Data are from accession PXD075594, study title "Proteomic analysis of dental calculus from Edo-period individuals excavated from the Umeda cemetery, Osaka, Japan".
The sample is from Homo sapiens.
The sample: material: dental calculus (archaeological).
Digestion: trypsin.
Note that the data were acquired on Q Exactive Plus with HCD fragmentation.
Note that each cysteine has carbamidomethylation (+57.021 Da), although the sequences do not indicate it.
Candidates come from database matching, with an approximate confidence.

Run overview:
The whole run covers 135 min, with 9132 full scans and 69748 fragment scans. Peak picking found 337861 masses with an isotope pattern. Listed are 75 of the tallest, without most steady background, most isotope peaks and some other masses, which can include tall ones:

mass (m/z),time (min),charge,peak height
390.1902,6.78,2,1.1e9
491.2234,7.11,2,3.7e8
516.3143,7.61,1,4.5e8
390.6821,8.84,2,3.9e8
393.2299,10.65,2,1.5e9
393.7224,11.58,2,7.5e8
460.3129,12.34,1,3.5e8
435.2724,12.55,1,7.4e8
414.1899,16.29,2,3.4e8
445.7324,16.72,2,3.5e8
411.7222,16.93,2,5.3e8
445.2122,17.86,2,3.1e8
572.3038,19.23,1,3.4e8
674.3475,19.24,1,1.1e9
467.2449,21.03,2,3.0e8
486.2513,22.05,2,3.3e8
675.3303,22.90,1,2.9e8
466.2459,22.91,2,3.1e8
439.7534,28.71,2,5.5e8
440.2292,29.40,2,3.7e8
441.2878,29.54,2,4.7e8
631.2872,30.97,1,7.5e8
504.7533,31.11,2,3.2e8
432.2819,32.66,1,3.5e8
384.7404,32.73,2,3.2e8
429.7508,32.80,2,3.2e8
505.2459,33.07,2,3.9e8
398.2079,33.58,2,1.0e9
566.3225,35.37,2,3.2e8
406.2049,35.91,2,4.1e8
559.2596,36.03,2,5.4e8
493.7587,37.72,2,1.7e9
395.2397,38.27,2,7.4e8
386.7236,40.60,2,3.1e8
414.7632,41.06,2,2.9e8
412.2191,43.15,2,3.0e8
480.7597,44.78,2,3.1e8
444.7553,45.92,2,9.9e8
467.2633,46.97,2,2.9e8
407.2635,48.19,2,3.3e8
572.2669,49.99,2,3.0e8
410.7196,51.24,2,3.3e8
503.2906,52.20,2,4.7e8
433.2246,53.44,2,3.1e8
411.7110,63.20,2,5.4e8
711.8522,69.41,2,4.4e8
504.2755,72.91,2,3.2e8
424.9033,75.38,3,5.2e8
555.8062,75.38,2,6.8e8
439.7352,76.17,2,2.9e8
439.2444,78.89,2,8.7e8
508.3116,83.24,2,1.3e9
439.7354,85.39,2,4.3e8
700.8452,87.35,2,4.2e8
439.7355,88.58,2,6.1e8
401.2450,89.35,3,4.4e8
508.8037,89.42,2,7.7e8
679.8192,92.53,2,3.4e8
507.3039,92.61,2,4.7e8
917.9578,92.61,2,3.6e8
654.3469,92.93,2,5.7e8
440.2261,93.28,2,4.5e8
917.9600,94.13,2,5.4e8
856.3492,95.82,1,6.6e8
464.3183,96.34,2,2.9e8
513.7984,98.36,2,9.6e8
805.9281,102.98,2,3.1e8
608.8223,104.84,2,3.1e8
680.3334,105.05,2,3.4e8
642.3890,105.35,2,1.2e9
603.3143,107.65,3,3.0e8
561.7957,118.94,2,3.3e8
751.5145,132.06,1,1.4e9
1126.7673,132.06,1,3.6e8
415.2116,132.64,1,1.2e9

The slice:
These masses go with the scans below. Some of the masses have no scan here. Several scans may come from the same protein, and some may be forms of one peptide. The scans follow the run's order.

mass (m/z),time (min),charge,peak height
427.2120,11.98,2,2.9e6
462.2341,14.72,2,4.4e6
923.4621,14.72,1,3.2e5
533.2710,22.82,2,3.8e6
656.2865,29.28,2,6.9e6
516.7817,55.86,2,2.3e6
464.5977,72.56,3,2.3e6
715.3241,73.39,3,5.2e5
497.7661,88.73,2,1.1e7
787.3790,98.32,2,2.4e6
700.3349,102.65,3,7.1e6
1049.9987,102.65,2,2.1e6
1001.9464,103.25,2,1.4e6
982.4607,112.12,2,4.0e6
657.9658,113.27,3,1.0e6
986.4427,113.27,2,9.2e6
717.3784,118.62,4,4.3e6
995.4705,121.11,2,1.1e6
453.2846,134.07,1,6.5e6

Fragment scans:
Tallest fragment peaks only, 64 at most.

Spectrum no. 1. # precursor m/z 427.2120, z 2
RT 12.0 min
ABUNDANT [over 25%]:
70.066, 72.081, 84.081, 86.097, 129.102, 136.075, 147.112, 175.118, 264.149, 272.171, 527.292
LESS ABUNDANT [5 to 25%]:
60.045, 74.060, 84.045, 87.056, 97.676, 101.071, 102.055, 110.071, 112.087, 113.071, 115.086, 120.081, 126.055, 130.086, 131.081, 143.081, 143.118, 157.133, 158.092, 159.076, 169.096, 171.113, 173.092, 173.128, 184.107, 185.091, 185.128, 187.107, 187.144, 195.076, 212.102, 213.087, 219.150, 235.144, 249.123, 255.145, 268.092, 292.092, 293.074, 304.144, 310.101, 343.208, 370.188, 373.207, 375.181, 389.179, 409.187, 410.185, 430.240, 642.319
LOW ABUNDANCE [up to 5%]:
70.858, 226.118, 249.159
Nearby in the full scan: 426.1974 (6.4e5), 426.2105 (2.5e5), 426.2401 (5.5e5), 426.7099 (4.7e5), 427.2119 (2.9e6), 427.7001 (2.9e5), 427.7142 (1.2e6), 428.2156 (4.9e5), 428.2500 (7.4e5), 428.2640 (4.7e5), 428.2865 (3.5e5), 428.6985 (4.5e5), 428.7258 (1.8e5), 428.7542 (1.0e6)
Match: NPN[+0.9840]PSAPR (99%)
From: Alpha-2-antiplasmin (SERPINF2, P08697)
Interpreted peaks: S immonium at 60.045 | P immonium at 70.066 | a1 at 87.056 | R-NH3 immonium at 112.087 | y1-NH3 at 158.092 | y1 at 175.118 | a2 at 184.107 | b2-NH3 at 195.076 | b2 at 212.102 | y2-NH3 at 255.145 | y5^2 at 264.149 | y2 at 272.171 | b3-NH3 at 310.101 | y3 at 343.208 | y7^2 at 370.188 | y4 at 430.240 | y5 at 527.292 | y6 at 642.319

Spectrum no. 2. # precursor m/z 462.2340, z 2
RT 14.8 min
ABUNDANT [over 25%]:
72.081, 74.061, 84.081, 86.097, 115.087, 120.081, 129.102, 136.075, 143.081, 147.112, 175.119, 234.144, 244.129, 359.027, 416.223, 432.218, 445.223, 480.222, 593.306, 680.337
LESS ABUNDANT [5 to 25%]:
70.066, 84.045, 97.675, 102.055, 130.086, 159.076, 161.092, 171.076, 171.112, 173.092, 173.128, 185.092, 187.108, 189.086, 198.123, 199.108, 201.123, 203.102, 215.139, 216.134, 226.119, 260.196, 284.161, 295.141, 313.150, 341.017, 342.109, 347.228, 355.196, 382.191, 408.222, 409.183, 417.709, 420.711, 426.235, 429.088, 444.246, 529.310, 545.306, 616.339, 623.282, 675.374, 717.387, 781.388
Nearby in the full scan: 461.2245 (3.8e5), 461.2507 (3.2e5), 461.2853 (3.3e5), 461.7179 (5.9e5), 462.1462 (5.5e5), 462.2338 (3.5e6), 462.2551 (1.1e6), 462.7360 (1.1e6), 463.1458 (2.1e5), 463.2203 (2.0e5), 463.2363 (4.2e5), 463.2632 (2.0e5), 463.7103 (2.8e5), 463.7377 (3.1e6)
Match: AATSIAM[+15.9949]SR (99%)
From: Alpha-2-antiplasmin (SERPINF2, P08697)
Interpreted peaks: T immonium at 74.061 | L/I immonium at 86.097 | a2 at 115.087 | b2 at 143.081 | y1 at 175.119 | a3 at 216.134 | b3-H2O at 226.119 | b3 at 244.129 | b4-H2O at 313.150 | y7-H2O^2 at 382.191 | y3 at 409.183 | y4-CH4SO at 416.223 | y8-H2O^2 at 417.709 | b5-H2O at 426.235 | b5 at 444.246 | y4 at 480.222 | y5-CH4SO at 529.310 | y5 at 593.306 | y6-CH4SO at 616.339 | y6 at 680.337 | y7-CH4SO at 717.387 | y7 at 781.388

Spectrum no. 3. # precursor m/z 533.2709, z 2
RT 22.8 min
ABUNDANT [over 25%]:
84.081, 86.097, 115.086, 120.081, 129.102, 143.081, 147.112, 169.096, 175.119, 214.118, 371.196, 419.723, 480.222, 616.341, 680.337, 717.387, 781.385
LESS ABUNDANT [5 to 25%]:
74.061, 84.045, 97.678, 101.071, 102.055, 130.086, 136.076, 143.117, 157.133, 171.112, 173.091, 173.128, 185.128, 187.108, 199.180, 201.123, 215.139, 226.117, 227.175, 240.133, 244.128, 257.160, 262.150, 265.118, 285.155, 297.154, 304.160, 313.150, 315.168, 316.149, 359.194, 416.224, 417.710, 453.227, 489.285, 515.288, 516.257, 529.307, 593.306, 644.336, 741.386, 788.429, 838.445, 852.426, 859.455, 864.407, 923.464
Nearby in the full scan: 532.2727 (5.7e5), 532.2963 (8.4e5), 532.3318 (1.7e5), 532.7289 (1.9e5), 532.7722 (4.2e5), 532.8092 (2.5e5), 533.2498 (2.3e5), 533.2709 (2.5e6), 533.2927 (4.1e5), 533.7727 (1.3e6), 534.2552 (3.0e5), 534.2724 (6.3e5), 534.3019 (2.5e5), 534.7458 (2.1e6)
Against scan 2, the neutral mass is about 142.07 Da heavier. Recurring here: scan 2's b2, y1, y4, y5, y6 and y7.
Match: AAAATSIAM[+15.9949]SR (99%)
From: Alpha-2-antiplasmin (SERPINF2, P08697)
Interpreted peaks: T immonium at 74.061 | L/I immonium at 86.097 | a2 at 115.086 | b2 at 143.081 | internal-IA-CO at 157.133 | internal-AT at 173.091 | internal-SI-CO at 173.128 | y1 at 175.119 | internal-IA at 185.128 | internal-SI at 201.123 | b3 at 214.118 | internal-AAT-H2O at 226.117 | internal-AAT at 244.128 | a4 at 257.160 | y2 at 262.150 | b4 at 285.155 | y5^2 at 297.154 | y4-CH4SO at 416.224 | y8-H2O^2 at 417.710 | y9-H2O^2 at 453.227 | y4 at 480.222 | y5-CH4SO at 529.307 | y5 at 593.306 | y6-CH4SO at 616.341 | y6 at 680.337 | y7-CH4SO at 717.387 | y7 at 781.385 | y8-CH4SO at 788.429 | y8 at 852.426 | y9-CH4SO at 859.455 | y9 at 923.464

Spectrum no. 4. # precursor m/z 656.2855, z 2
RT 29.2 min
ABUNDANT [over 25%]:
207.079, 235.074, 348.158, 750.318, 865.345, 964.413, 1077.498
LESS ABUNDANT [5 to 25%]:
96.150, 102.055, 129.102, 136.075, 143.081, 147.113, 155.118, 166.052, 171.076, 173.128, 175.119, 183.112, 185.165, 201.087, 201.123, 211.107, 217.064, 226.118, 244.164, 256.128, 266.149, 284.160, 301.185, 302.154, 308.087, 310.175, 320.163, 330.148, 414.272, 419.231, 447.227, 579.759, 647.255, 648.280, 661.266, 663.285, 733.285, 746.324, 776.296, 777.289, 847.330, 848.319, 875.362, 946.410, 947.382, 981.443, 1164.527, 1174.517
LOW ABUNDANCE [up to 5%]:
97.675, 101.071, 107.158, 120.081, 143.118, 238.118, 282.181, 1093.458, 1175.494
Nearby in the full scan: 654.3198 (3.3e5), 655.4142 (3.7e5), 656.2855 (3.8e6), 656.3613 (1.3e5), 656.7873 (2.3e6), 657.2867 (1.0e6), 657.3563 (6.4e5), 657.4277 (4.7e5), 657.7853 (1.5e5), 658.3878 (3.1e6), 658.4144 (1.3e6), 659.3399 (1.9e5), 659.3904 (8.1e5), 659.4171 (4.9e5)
Match: M[+15.9949]SLVN[+0.9840]SRCQEA (99%)
From: Cystatin-S (CST4, P01036) (or a close relative)
Interpreted peaks: Q immonium at 101.071 | E immonium at 102.055 | b2-CH4SO at 171.076 | internal-SL-CO at 173.128 | internal-SL-H2O at 183.112 | y2-H2O at 201.087 | internal-SL at 201.123 | a2 at 207.079 | b2-H2O at 217.064 | b2 at 235.074 | b3-CH4SO at 284.160 | a3 at 320.163 | b3-H2O at 330.148 | b3 at 348.158 | a4 at 419.231 | b4 at 447.227 | y5 at 663.285 | y6-NH3 at 733.285 | y6 at 750.318 | y7-H2O at 847.330 | y7-NH3 at 848.319 | y7 at 865.345 | y8-H2O at 946.410 | y8-NH3 at 947.382 | y8 at 964.413 | y9 at 1077.498 | y10 at 1164.527

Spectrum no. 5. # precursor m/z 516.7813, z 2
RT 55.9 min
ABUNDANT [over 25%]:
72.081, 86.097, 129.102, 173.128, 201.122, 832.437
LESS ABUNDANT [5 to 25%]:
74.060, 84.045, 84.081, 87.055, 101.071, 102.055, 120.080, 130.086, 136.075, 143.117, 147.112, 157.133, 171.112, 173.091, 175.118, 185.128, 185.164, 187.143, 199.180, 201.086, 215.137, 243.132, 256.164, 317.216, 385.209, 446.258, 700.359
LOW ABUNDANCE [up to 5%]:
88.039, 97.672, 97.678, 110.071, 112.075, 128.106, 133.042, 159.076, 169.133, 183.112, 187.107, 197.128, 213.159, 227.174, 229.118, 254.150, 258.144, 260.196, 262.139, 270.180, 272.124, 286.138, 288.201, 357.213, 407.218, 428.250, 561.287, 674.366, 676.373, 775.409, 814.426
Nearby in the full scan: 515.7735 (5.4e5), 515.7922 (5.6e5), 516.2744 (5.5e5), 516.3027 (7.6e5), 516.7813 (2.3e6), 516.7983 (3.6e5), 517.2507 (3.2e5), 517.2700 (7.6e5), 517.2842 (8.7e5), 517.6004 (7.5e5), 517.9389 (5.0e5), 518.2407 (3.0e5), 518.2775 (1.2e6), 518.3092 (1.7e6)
Match: unassigned

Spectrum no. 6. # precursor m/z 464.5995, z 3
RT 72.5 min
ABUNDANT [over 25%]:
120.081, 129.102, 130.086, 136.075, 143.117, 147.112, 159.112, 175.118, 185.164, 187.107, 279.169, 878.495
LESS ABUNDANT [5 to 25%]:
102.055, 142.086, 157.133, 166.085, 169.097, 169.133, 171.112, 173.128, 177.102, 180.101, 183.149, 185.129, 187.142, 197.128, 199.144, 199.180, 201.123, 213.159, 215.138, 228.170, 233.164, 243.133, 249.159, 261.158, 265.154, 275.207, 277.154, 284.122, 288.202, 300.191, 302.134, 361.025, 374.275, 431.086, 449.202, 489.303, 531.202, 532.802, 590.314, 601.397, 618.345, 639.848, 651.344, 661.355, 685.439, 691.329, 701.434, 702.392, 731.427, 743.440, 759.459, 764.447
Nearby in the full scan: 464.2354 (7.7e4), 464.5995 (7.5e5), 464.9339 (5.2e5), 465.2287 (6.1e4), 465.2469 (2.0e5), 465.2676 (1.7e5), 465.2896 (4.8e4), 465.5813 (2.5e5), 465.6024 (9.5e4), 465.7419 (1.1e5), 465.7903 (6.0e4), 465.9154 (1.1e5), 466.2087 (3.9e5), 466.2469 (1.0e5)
Match: no reliable match

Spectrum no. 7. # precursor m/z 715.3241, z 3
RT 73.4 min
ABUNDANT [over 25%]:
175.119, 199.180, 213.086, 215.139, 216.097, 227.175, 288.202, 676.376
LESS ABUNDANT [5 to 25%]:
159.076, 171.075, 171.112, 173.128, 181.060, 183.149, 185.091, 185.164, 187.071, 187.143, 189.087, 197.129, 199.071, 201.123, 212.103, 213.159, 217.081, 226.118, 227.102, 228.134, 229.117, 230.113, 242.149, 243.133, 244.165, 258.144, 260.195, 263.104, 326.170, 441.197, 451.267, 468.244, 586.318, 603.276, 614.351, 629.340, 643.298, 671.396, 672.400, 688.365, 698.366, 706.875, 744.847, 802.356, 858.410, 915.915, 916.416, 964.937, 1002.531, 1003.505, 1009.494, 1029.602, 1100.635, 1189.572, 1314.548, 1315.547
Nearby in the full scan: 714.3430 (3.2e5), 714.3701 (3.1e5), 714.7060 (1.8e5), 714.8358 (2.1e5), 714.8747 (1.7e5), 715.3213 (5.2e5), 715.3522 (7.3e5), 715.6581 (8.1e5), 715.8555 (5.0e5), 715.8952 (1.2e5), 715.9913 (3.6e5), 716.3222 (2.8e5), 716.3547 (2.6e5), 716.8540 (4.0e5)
Match: SQPN[+0.9840]LDTCAFHEQ[+0.9840]PELQK (50%)
From: Cystatin-S (CST4, P01036) (or a close relative), if the peptide is right
Interpreted peaks: b2-NH3 at 199.071 | b2 at 216.097 | y2-NH3 at 258.144 | y5 at 614.351 | y12^2 at 744.847 | y13^2 at 802.356 | y15^2 at 916.416 | y16^2 at 964.937 | y8 at 1009.494

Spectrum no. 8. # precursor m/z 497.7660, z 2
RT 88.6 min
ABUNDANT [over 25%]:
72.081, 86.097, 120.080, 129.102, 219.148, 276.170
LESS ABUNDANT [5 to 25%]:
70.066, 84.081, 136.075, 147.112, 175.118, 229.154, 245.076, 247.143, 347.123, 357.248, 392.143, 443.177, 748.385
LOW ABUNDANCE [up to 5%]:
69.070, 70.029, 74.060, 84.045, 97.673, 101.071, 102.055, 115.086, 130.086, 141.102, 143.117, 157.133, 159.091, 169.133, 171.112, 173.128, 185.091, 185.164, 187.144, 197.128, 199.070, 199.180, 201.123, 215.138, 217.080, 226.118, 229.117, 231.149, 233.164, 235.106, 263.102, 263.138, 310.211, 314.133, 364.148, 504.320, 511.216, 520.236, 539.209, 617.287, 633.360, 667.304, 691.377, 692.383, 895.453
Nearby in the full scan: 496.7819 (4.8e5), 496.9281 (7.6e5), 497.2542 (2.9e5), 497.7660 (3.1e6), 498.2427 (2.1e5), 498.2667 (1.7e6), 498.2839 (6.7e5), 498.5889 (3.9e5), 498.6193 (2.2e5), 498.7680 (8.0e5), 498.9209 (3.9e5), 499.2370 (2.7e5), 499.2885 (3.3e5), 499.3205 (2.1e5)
Match: no reliable match

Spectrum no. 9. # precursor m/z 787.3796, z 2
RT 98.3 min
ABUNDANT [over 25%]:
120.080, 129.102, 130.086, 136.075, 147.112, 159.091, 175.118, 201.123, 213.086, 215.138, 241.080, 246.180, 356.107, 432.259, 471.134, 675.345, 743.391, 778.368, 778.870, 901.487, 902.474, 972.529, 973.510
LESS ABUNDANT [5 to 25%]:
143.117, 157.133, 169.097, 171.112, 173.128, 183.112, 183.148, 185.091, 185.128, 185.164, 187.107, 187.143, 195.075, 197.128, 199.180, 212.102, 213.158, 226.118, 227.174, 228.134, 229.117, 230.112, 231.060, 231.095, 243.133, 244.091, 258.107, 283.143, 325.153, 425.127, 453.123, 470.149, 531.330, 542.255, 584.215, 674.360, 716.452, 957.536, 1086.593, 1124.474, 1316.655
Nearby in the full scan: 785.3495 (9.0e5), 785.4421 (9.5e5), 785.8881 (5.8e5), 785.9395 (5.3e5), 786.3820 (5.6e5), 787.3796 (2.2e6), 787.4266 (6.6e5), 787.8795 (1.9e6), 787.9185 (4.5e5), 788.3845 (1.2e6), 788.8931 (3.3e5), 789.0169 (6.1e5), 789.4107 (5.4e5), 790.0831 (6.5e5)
Match: QEDDLANINQ[+0.9840]WVK (50%); or QEDDLANIN[+0.9840]QWVK (30%); or QEDDLAN[+0.9840]INQWVK (20%)
The peaks do not settle the modification site.
From: Alpha-2-antiplasmin (SERPINF2, P08697)
Interpreted peaks (best match): y1-H2O at 129.102 | y1-NH3 at 130.086 | y1 at 147.112 | internal-LA-CO at 157.133 | W immonium at 159.091 | internal-LA at 185.128 | internal-DL-CO at 201.123 | internal-NI at 228.134 | internal-DL at 229.117 | a2 at 230.112 | internal-DD at 231.060 | b2-NH3 at 241.080 | internal-NQ[+0.9840] at 244.091 | y2 at 246.180 | b2 at 258.107 | b3-NH3 at 356.107 | y3 at 432.259 | b4-H2O at 470.149 | b4-NH3 at 471.134 | b5-NH3 at 584.215 | y5 at 675.345 | parent-H2O^2 at 778.368 | parent-NH3^2 at 778.870 | y7 at 902.474 | y8 at 973.510 | y9 at 1086.593 | b10-H2O at 1124.474 | y11 at 1316.655

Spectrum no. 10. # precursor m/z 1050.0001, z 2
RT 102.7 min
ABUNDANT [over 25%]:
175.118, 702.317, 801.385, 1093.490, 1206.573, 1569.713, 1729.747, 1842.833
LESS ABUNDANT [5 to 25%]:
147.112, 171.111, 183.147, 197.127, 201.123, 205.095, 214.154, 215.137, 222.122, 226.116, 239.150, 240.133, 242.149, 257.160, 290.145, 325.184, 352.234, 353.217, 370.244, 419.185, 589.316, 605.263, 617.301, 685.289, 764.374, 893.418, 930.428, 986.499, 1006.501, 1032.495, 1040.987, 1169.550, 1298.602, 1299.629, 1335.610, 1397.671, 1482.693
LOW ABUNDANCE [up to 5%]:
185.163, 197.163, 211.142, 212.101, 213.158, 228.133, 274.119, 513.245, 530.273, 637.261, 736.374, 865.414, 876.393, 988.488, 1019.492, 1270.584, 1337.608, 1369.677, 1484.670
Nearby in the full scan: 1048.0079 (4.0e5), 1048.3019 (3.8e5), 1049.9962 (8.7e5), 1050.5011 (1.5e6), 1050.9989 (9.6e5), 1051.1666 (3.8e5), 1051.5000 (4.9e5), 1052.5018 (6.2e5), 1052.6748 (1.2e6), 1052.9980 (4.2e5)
Match: KQLCSFEIYEVPWEDR (99%)
From: Cystatin-S (CST4, P01036)
Interpreted peaks: y1 at 175.118 | internal-VP at 197.127 | internal-QL-CO at 214.154 | b2-H2O at 239.150 | b2-NH3 at 240.133 | internal-QL at 242.149 | b2 at 257.160 | internal-LC at 274.119 | y2 at 290.145 | b3-H2O at 352.234 | b3-NH3 at 353.217 | b3 at 370.244 | y3 at 419.185 | b4-NH3 at 513.245 | b4 at 530.273 | y4 at 605.263 | b5 at 617.301 | y5-NH3 at 685.289 | y5 at 702.317 | a6 at 736.374 | b6 at 764.374 | y6 at 801.385 | a7 at 865.414 | b7-NH3 at 876.393 | b7 at 893.418 | y7 at 930.428 | b8-H2O at 988.488 | b8 at 1006.501 | parent-H2O^2 at 1040.987 | y8 at 1093.490 | y9 at 1206.573 | b10 at 1298.602 | y10 at 1335.610 | a11 at 1369.677 | b11 at 1397.671 | y11 at 1482.693 | y12 at 1569.713 | y13 at 1729.747 | y14 at 1842.833

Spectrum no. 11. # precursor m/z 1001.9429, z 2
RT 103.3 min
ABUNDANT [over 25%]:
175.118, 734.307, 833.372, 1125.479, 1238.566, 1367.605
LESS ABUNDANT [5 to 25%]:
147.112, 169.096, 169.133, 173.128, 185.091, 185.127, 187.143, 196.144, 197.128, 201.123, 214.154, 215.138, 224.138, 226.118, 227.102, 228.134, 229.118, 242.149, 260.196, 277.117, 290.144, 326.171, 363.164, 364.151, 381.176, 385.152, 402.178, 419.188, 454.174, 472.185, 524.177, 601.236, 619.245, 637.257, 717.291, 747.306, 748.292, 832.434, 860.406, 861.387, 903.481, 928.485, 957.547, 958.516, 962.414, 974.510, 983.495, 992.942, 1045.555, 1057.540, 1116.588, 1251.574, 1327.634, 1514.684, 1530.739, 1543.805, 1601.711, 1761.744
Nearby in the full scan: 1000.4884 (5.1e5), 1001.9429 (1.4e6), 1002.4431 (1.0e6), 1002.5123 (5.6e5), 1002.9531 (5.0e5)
Relative to scan 10, the neutral mass is about 96.11 Da lighter. Shared peaks include scan 10's y1, y2 and y3.
Match: QLCSFEIYEVPW[+31.9898]EDR (90%)
From: Cystatin-S (CST4, P01036)
Interpreted peaks: internal-VP-CO at 169.133 | y1 at 175.118 | internal-VP at 197.128 | internal-EV-CO at 201.123 | a2 at 214.154 | b2-H2O at 224.138 | internal-EV at 229.118 | b2 at 242.149 | internal-FE at 277.117 | y2 at 290.144 | internal-EVP at 326.171 | internal-SFE at 364.151 | b3-NH3 at 385.152 | b3 at 402.178 | y3 at 419.188 | b4-NH3 at 472.185 | internal-CSFE at 524.177 | b5-NH3 at 619.245 | y4 at 637.257 | y5 at 734.307 | b6-H2O at 747.306 | b6-NH3 at 748.292 | y6 at 833.372 | b7-NH3 at 861.387 | y7 at 962.414 | parent-H2O^2 at 992.942 | y8 at 1125.479 | y9 at 1238.566 | b10-H2O at 1251.574 | y10 at 1367.605 | y11 at 1514.684 | y12 at 1601.711 | y13 at 1761.744

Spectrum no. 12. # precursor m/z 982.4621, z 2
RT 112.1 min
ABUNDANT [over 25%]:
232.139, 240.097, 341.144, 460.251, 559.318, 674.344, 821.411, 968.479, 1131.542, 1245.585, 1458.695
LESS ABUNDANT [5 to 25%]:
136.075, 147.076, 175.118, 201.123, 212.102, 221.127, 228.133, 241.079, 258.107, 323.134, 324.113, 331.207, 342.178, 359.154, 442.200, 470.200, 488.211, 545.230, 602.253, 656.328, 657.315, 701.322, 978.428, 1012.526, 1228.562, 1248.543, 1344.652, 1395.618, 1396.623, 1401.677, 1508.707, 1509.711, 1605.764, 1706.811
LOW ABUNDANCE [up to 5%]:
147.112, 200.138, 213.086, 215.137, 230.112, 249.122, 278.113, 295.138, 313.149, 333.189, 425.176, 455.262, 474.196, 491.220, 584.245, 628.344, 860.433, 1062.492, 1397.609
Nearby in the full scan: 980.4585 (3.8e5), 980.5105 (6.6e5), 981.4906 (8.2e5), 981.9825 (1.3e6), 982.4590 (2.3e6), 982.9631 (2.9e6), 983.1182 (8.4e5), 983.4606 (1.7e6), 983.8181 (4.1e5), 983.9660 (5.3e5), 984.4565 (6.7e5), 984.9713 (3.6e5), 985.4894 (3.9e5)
Match: EQTFGGVNYFFDVEVGR (99%)
From: Cystatin-S (CST4, P01036)
Interpreted peaks: Y immonium at 136.075 | y1 at 175.118 | internal-TF-CO at 221.127 | a2 at 230.112 | y2 at 232.139 | b2-H2O at 240.097 | b2-NH3 at 241.079 | internal-TF at 249.122 | b2 at 258.107 | internal-NY at 278.113 | y3 at 331.207 | b3-H2O at 341.144 | b3 at 359.154 | y4 at 460.251 | b4-H2O at 488.211 | b5-H2O at 545.230 | y5 at 559.318 | b6-H2O at 602.253 | y6-H2O at 656.328 | y6-NH3 at 657.315 | y6 at 674.344 | b7-H2O at 701.322 | y7 at 821.411 | y8 at 968.479 | b9-H2O at 978.428 | y9 at 1131.542 | y10-NH3 at 1228.562 | y10 at 1245.585 | y11 at 1344.652 | y12 at 1401.677 | y13 at 1458.695 | y14 at 1605.764 | y15 at 1706.811

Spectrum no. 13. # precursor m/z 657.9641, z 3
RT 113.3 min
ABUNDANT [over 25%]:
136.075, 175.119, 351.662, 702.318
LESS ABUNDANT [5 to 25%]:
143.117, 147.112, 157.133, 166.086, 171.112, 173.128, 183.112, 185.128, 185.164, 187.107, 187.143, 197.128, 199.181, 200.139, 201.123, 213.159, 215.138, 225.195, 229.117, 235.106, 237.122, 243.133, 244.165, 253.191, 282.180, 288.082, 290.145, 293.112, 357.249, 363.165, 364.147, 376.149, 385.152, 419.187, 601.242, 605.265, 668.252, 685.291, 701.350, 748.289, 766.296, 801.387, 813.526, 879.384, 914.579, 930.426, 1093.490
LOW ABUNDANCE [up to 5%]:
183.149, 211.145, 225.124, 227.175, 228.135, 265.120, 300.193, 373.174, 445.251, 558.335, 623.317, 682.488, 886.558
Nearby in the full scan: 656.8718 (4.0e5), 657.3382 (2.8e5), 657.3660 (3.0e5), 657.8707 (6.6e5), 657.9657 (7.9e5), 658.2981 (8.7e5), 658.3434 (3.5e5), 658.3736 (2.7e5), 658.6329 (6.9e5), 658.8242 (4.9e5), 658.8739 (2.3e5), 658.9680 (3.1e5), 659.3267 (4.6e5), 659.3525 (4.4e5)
Against scan 11, the neutral mass is about 31.00 Da lighter. Recurring here: that scan's y1, y2 and y3.
Match: Q[+0.9840]LCSFEIYEVPWEDR (99%)
From: Cystatin-S (CST4, P01036)
Interpreted peaks: Y immonium at 136.075 | y1 at 175.119 | internal-VP at 197.128 | internal-EV-CO at 201.123 | a2 at 215.138 | b2-H2O at 225.124 | internal-EV at 229.117 | internal-SF at 235.106 | b2 at 243.133 | internal-YE-CO at 265.120 | y2 at 290.145 | internal-YE at 293.112 | y5^2 at 351.662 | internal-SFE at 364.147 | b3-H2O at 385.152 | y3 at 419.187 | y4 at 605.265 | y5-NH3 at 685.291 | y5 at 702.318 | b6-H2O at 748.289 | y6 at 801.387 | b7 at 879.384 | y7 at 930.426 | y8 at 1093.490

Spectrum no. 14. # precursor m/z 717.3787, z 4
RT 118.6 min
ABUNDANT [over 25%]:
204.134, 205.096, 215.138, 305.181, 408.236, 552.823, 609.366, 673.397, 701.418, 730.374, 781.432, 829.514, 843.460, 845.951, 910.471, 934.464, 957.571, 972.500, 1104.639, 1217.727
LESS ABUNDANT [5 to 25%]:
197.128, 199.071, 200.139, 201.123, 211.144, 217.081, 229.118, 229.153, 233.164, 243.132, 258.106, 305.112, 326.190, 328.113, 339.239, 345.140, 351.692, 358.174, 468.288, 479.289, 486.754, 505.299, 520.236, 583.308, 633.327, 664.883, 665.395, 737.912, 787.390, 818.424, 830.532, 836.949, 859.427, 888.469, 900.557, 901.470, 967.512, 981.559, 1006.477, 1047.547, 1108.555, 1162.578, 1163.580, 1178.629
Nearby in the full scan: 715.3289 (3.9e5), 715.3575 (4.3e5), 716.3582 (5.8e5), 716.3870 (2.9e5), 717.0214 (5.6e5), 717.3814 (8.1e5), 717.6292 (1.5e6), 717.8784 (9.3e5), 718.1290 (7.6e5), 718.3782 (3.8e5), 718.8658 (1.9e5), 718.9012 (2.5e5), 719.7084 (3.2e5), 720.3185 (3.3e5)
Match: GFPIKEDFLEQ[+0.9840]SEQLFGAKPVSLTGK (98%)
From: Alpha-2-antiplasmin (SERPINF2, P08697)
Interpreted peaks: internal-PV at 197.128 | internal-Q[+0.9840]S-H2O at 199.071 | internal-AK at 200.139 | y4-NH3^2 at 201.123 | y2 at 204.134 | b2 at 205.096 | internal-PI at 211.144 | internal-LT at 215.138 | internal-Q[+0.9840]S at 217.081 | internal-LE at 243.132 | internal-EQ at 258.106 | y3 at 305.181 | internal-PIK at 339.239 | internal-SEQ at 345.140 | y10^2 at 479.289 | y5 at 505.299 | internal-KEDF at 520.236 | y11^2 at 552.823 | internal-PIKED at 583.308 | y12^2 at 609.366 | y13-NH3^2 at 664.883 | y13^2 at 673.397 | y7 at 701.418 | internal-PIKEDF at 730.374 | y14^2 at 737.912 | y15^2 at 781.432 | b7 at 787.390 | y8 at 829.514 | y16-H2O^2 at 836.949 | y16^2 at 845.951 | y9 at 900.557 | y17-H2O^2 at 901.470 | y17^2 at 910.471 | b8 at 934.464 | y10 at 957.571 | b9 at 1047.547 | y11 at 1104.639 | y21^2 at 1162.578 | y12 at 1217.727

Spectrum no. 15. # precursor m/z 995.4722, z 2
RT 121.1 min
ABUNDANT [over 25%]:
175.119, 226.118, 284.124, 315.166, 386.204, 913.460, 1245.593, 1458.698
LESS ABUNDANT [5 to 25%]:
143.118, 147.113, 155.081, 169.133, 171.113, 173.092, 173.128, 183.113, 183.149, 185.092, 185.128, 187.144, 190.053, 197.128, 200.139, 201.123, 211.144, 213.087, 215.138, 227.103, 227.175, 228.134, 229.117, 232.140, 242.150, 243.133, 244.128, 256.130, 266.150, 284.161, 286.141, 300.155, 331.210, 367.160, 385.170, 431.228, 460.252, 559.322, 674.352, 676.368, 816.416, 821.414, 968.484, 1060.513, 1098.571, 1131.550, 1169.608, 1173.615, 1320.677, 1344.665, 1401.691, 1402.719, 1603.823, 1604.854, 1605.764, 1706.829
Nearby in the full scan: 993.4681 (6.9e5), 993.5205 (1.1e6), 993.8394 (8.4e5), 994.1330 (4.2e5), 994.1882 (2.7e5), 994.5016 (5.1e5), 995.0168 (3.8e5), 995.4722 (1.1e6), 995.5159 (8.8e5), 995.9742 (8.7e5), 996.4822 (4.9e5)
Relative to scan 12, the neutral mass is about 26.02 Da heavier. Recurring here: that scan's y8, y9, y10, y11, y12, y13, y14 and y15. Moved by the same mass: that scan's b2 to 284.124, b3 to 385.170.
Match: [+26.0157]-EQTFGGVNYFFDVEVGR (85%)
From: Cystatin-S (CST4, P01036)
Interpreted peaks: y1 at 175.119 | y2 at 232.140 | a2 at 256.130 | b2 at 284.124 | internal-EVG at 286.141 | y3 at 331.210 | b3-H2O at 367.160 | b3 at 385.170 | y4 at 460.252 | y5 at 559.322 | y6 at 674.352 | y7 at 821.414 | y8 at 968.484 | y9 at 1131.550 | y10 at 1245.593 | y11 at 1344.665 | y12 at 1401.691 | y13 at 1458.698 | y14 at 1605.764 | y15 at 1706.829

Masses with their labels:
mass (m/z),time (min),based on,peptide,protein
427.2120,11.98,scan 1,NPN[+0.9840]PSAPR,SERPINF2
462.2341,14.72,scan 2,AATSIAM[+15.9949]SR,SERPINF2
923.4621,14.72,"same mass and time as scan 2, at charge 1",AATSIAM[+15.9949]SR,SERPINF2
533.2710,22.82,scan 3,AAAATSIAM[+15.9949]SR,SERPINF2
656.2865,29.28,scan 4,M[+15.9949]SLVN[+0.9840]SRCQEA,CST4 (or a close relative)
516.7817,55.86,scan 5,no label,-
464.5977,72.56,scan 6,no label,-
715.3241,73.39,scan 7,SQPN[+0.9840]LDTCAFHEQ[+0.9840]PELQK (uncertain),"CST4 (or a close relative), if the peptide is right"
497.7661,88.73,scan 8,no label,-
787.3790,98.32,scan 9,QEDDLANINQ[+0.9840]WVK (site uncertain),SERPINF2
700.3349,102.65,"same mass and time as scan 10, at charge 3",KQLCSFEIYEVPWEDR,CST4
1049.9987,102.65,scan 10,KQLCSFEIYEVPWEDR,CST4
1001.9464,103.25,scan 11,QLCSFEIYEVPW[+31.9898]EDR,CST4
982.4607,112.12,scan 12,EQTFGGVNYFFDVEVGR,CST4
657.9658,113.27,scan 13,Q[+0.9840]LCSFEIYEVPWEDR,CST4
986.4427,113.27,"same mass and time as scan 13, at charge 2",Q[+0.9840]LCSFEIYEVPWEDR,CST4
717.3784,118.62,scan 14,GFPIKEDFLEQ[+0.9840]SEQLFGAKPVSLTGK,SERPINF2
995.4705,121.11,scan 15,[+26.0157]-EQTFGGVNYFFDVEVGR,CST4
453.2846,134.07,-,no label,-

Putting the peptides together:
- Scans 1, 2, 3, 9 and 14: 5 peptides of Alpha-2-antiplasmin (SERPINF2, P08697). These scans cover residues 171-209, 393-403 and 435-442 of its 491 residues.
- Scans 4, 10, 11, 12, 13 and 15: 4 peptides of Cystatin-S (CST4, P01036). These scans cover residues 75-91 and 115-141 of its 141 residues. 1 of the peptides could also come from a close relative. Scan 7 may belong here too.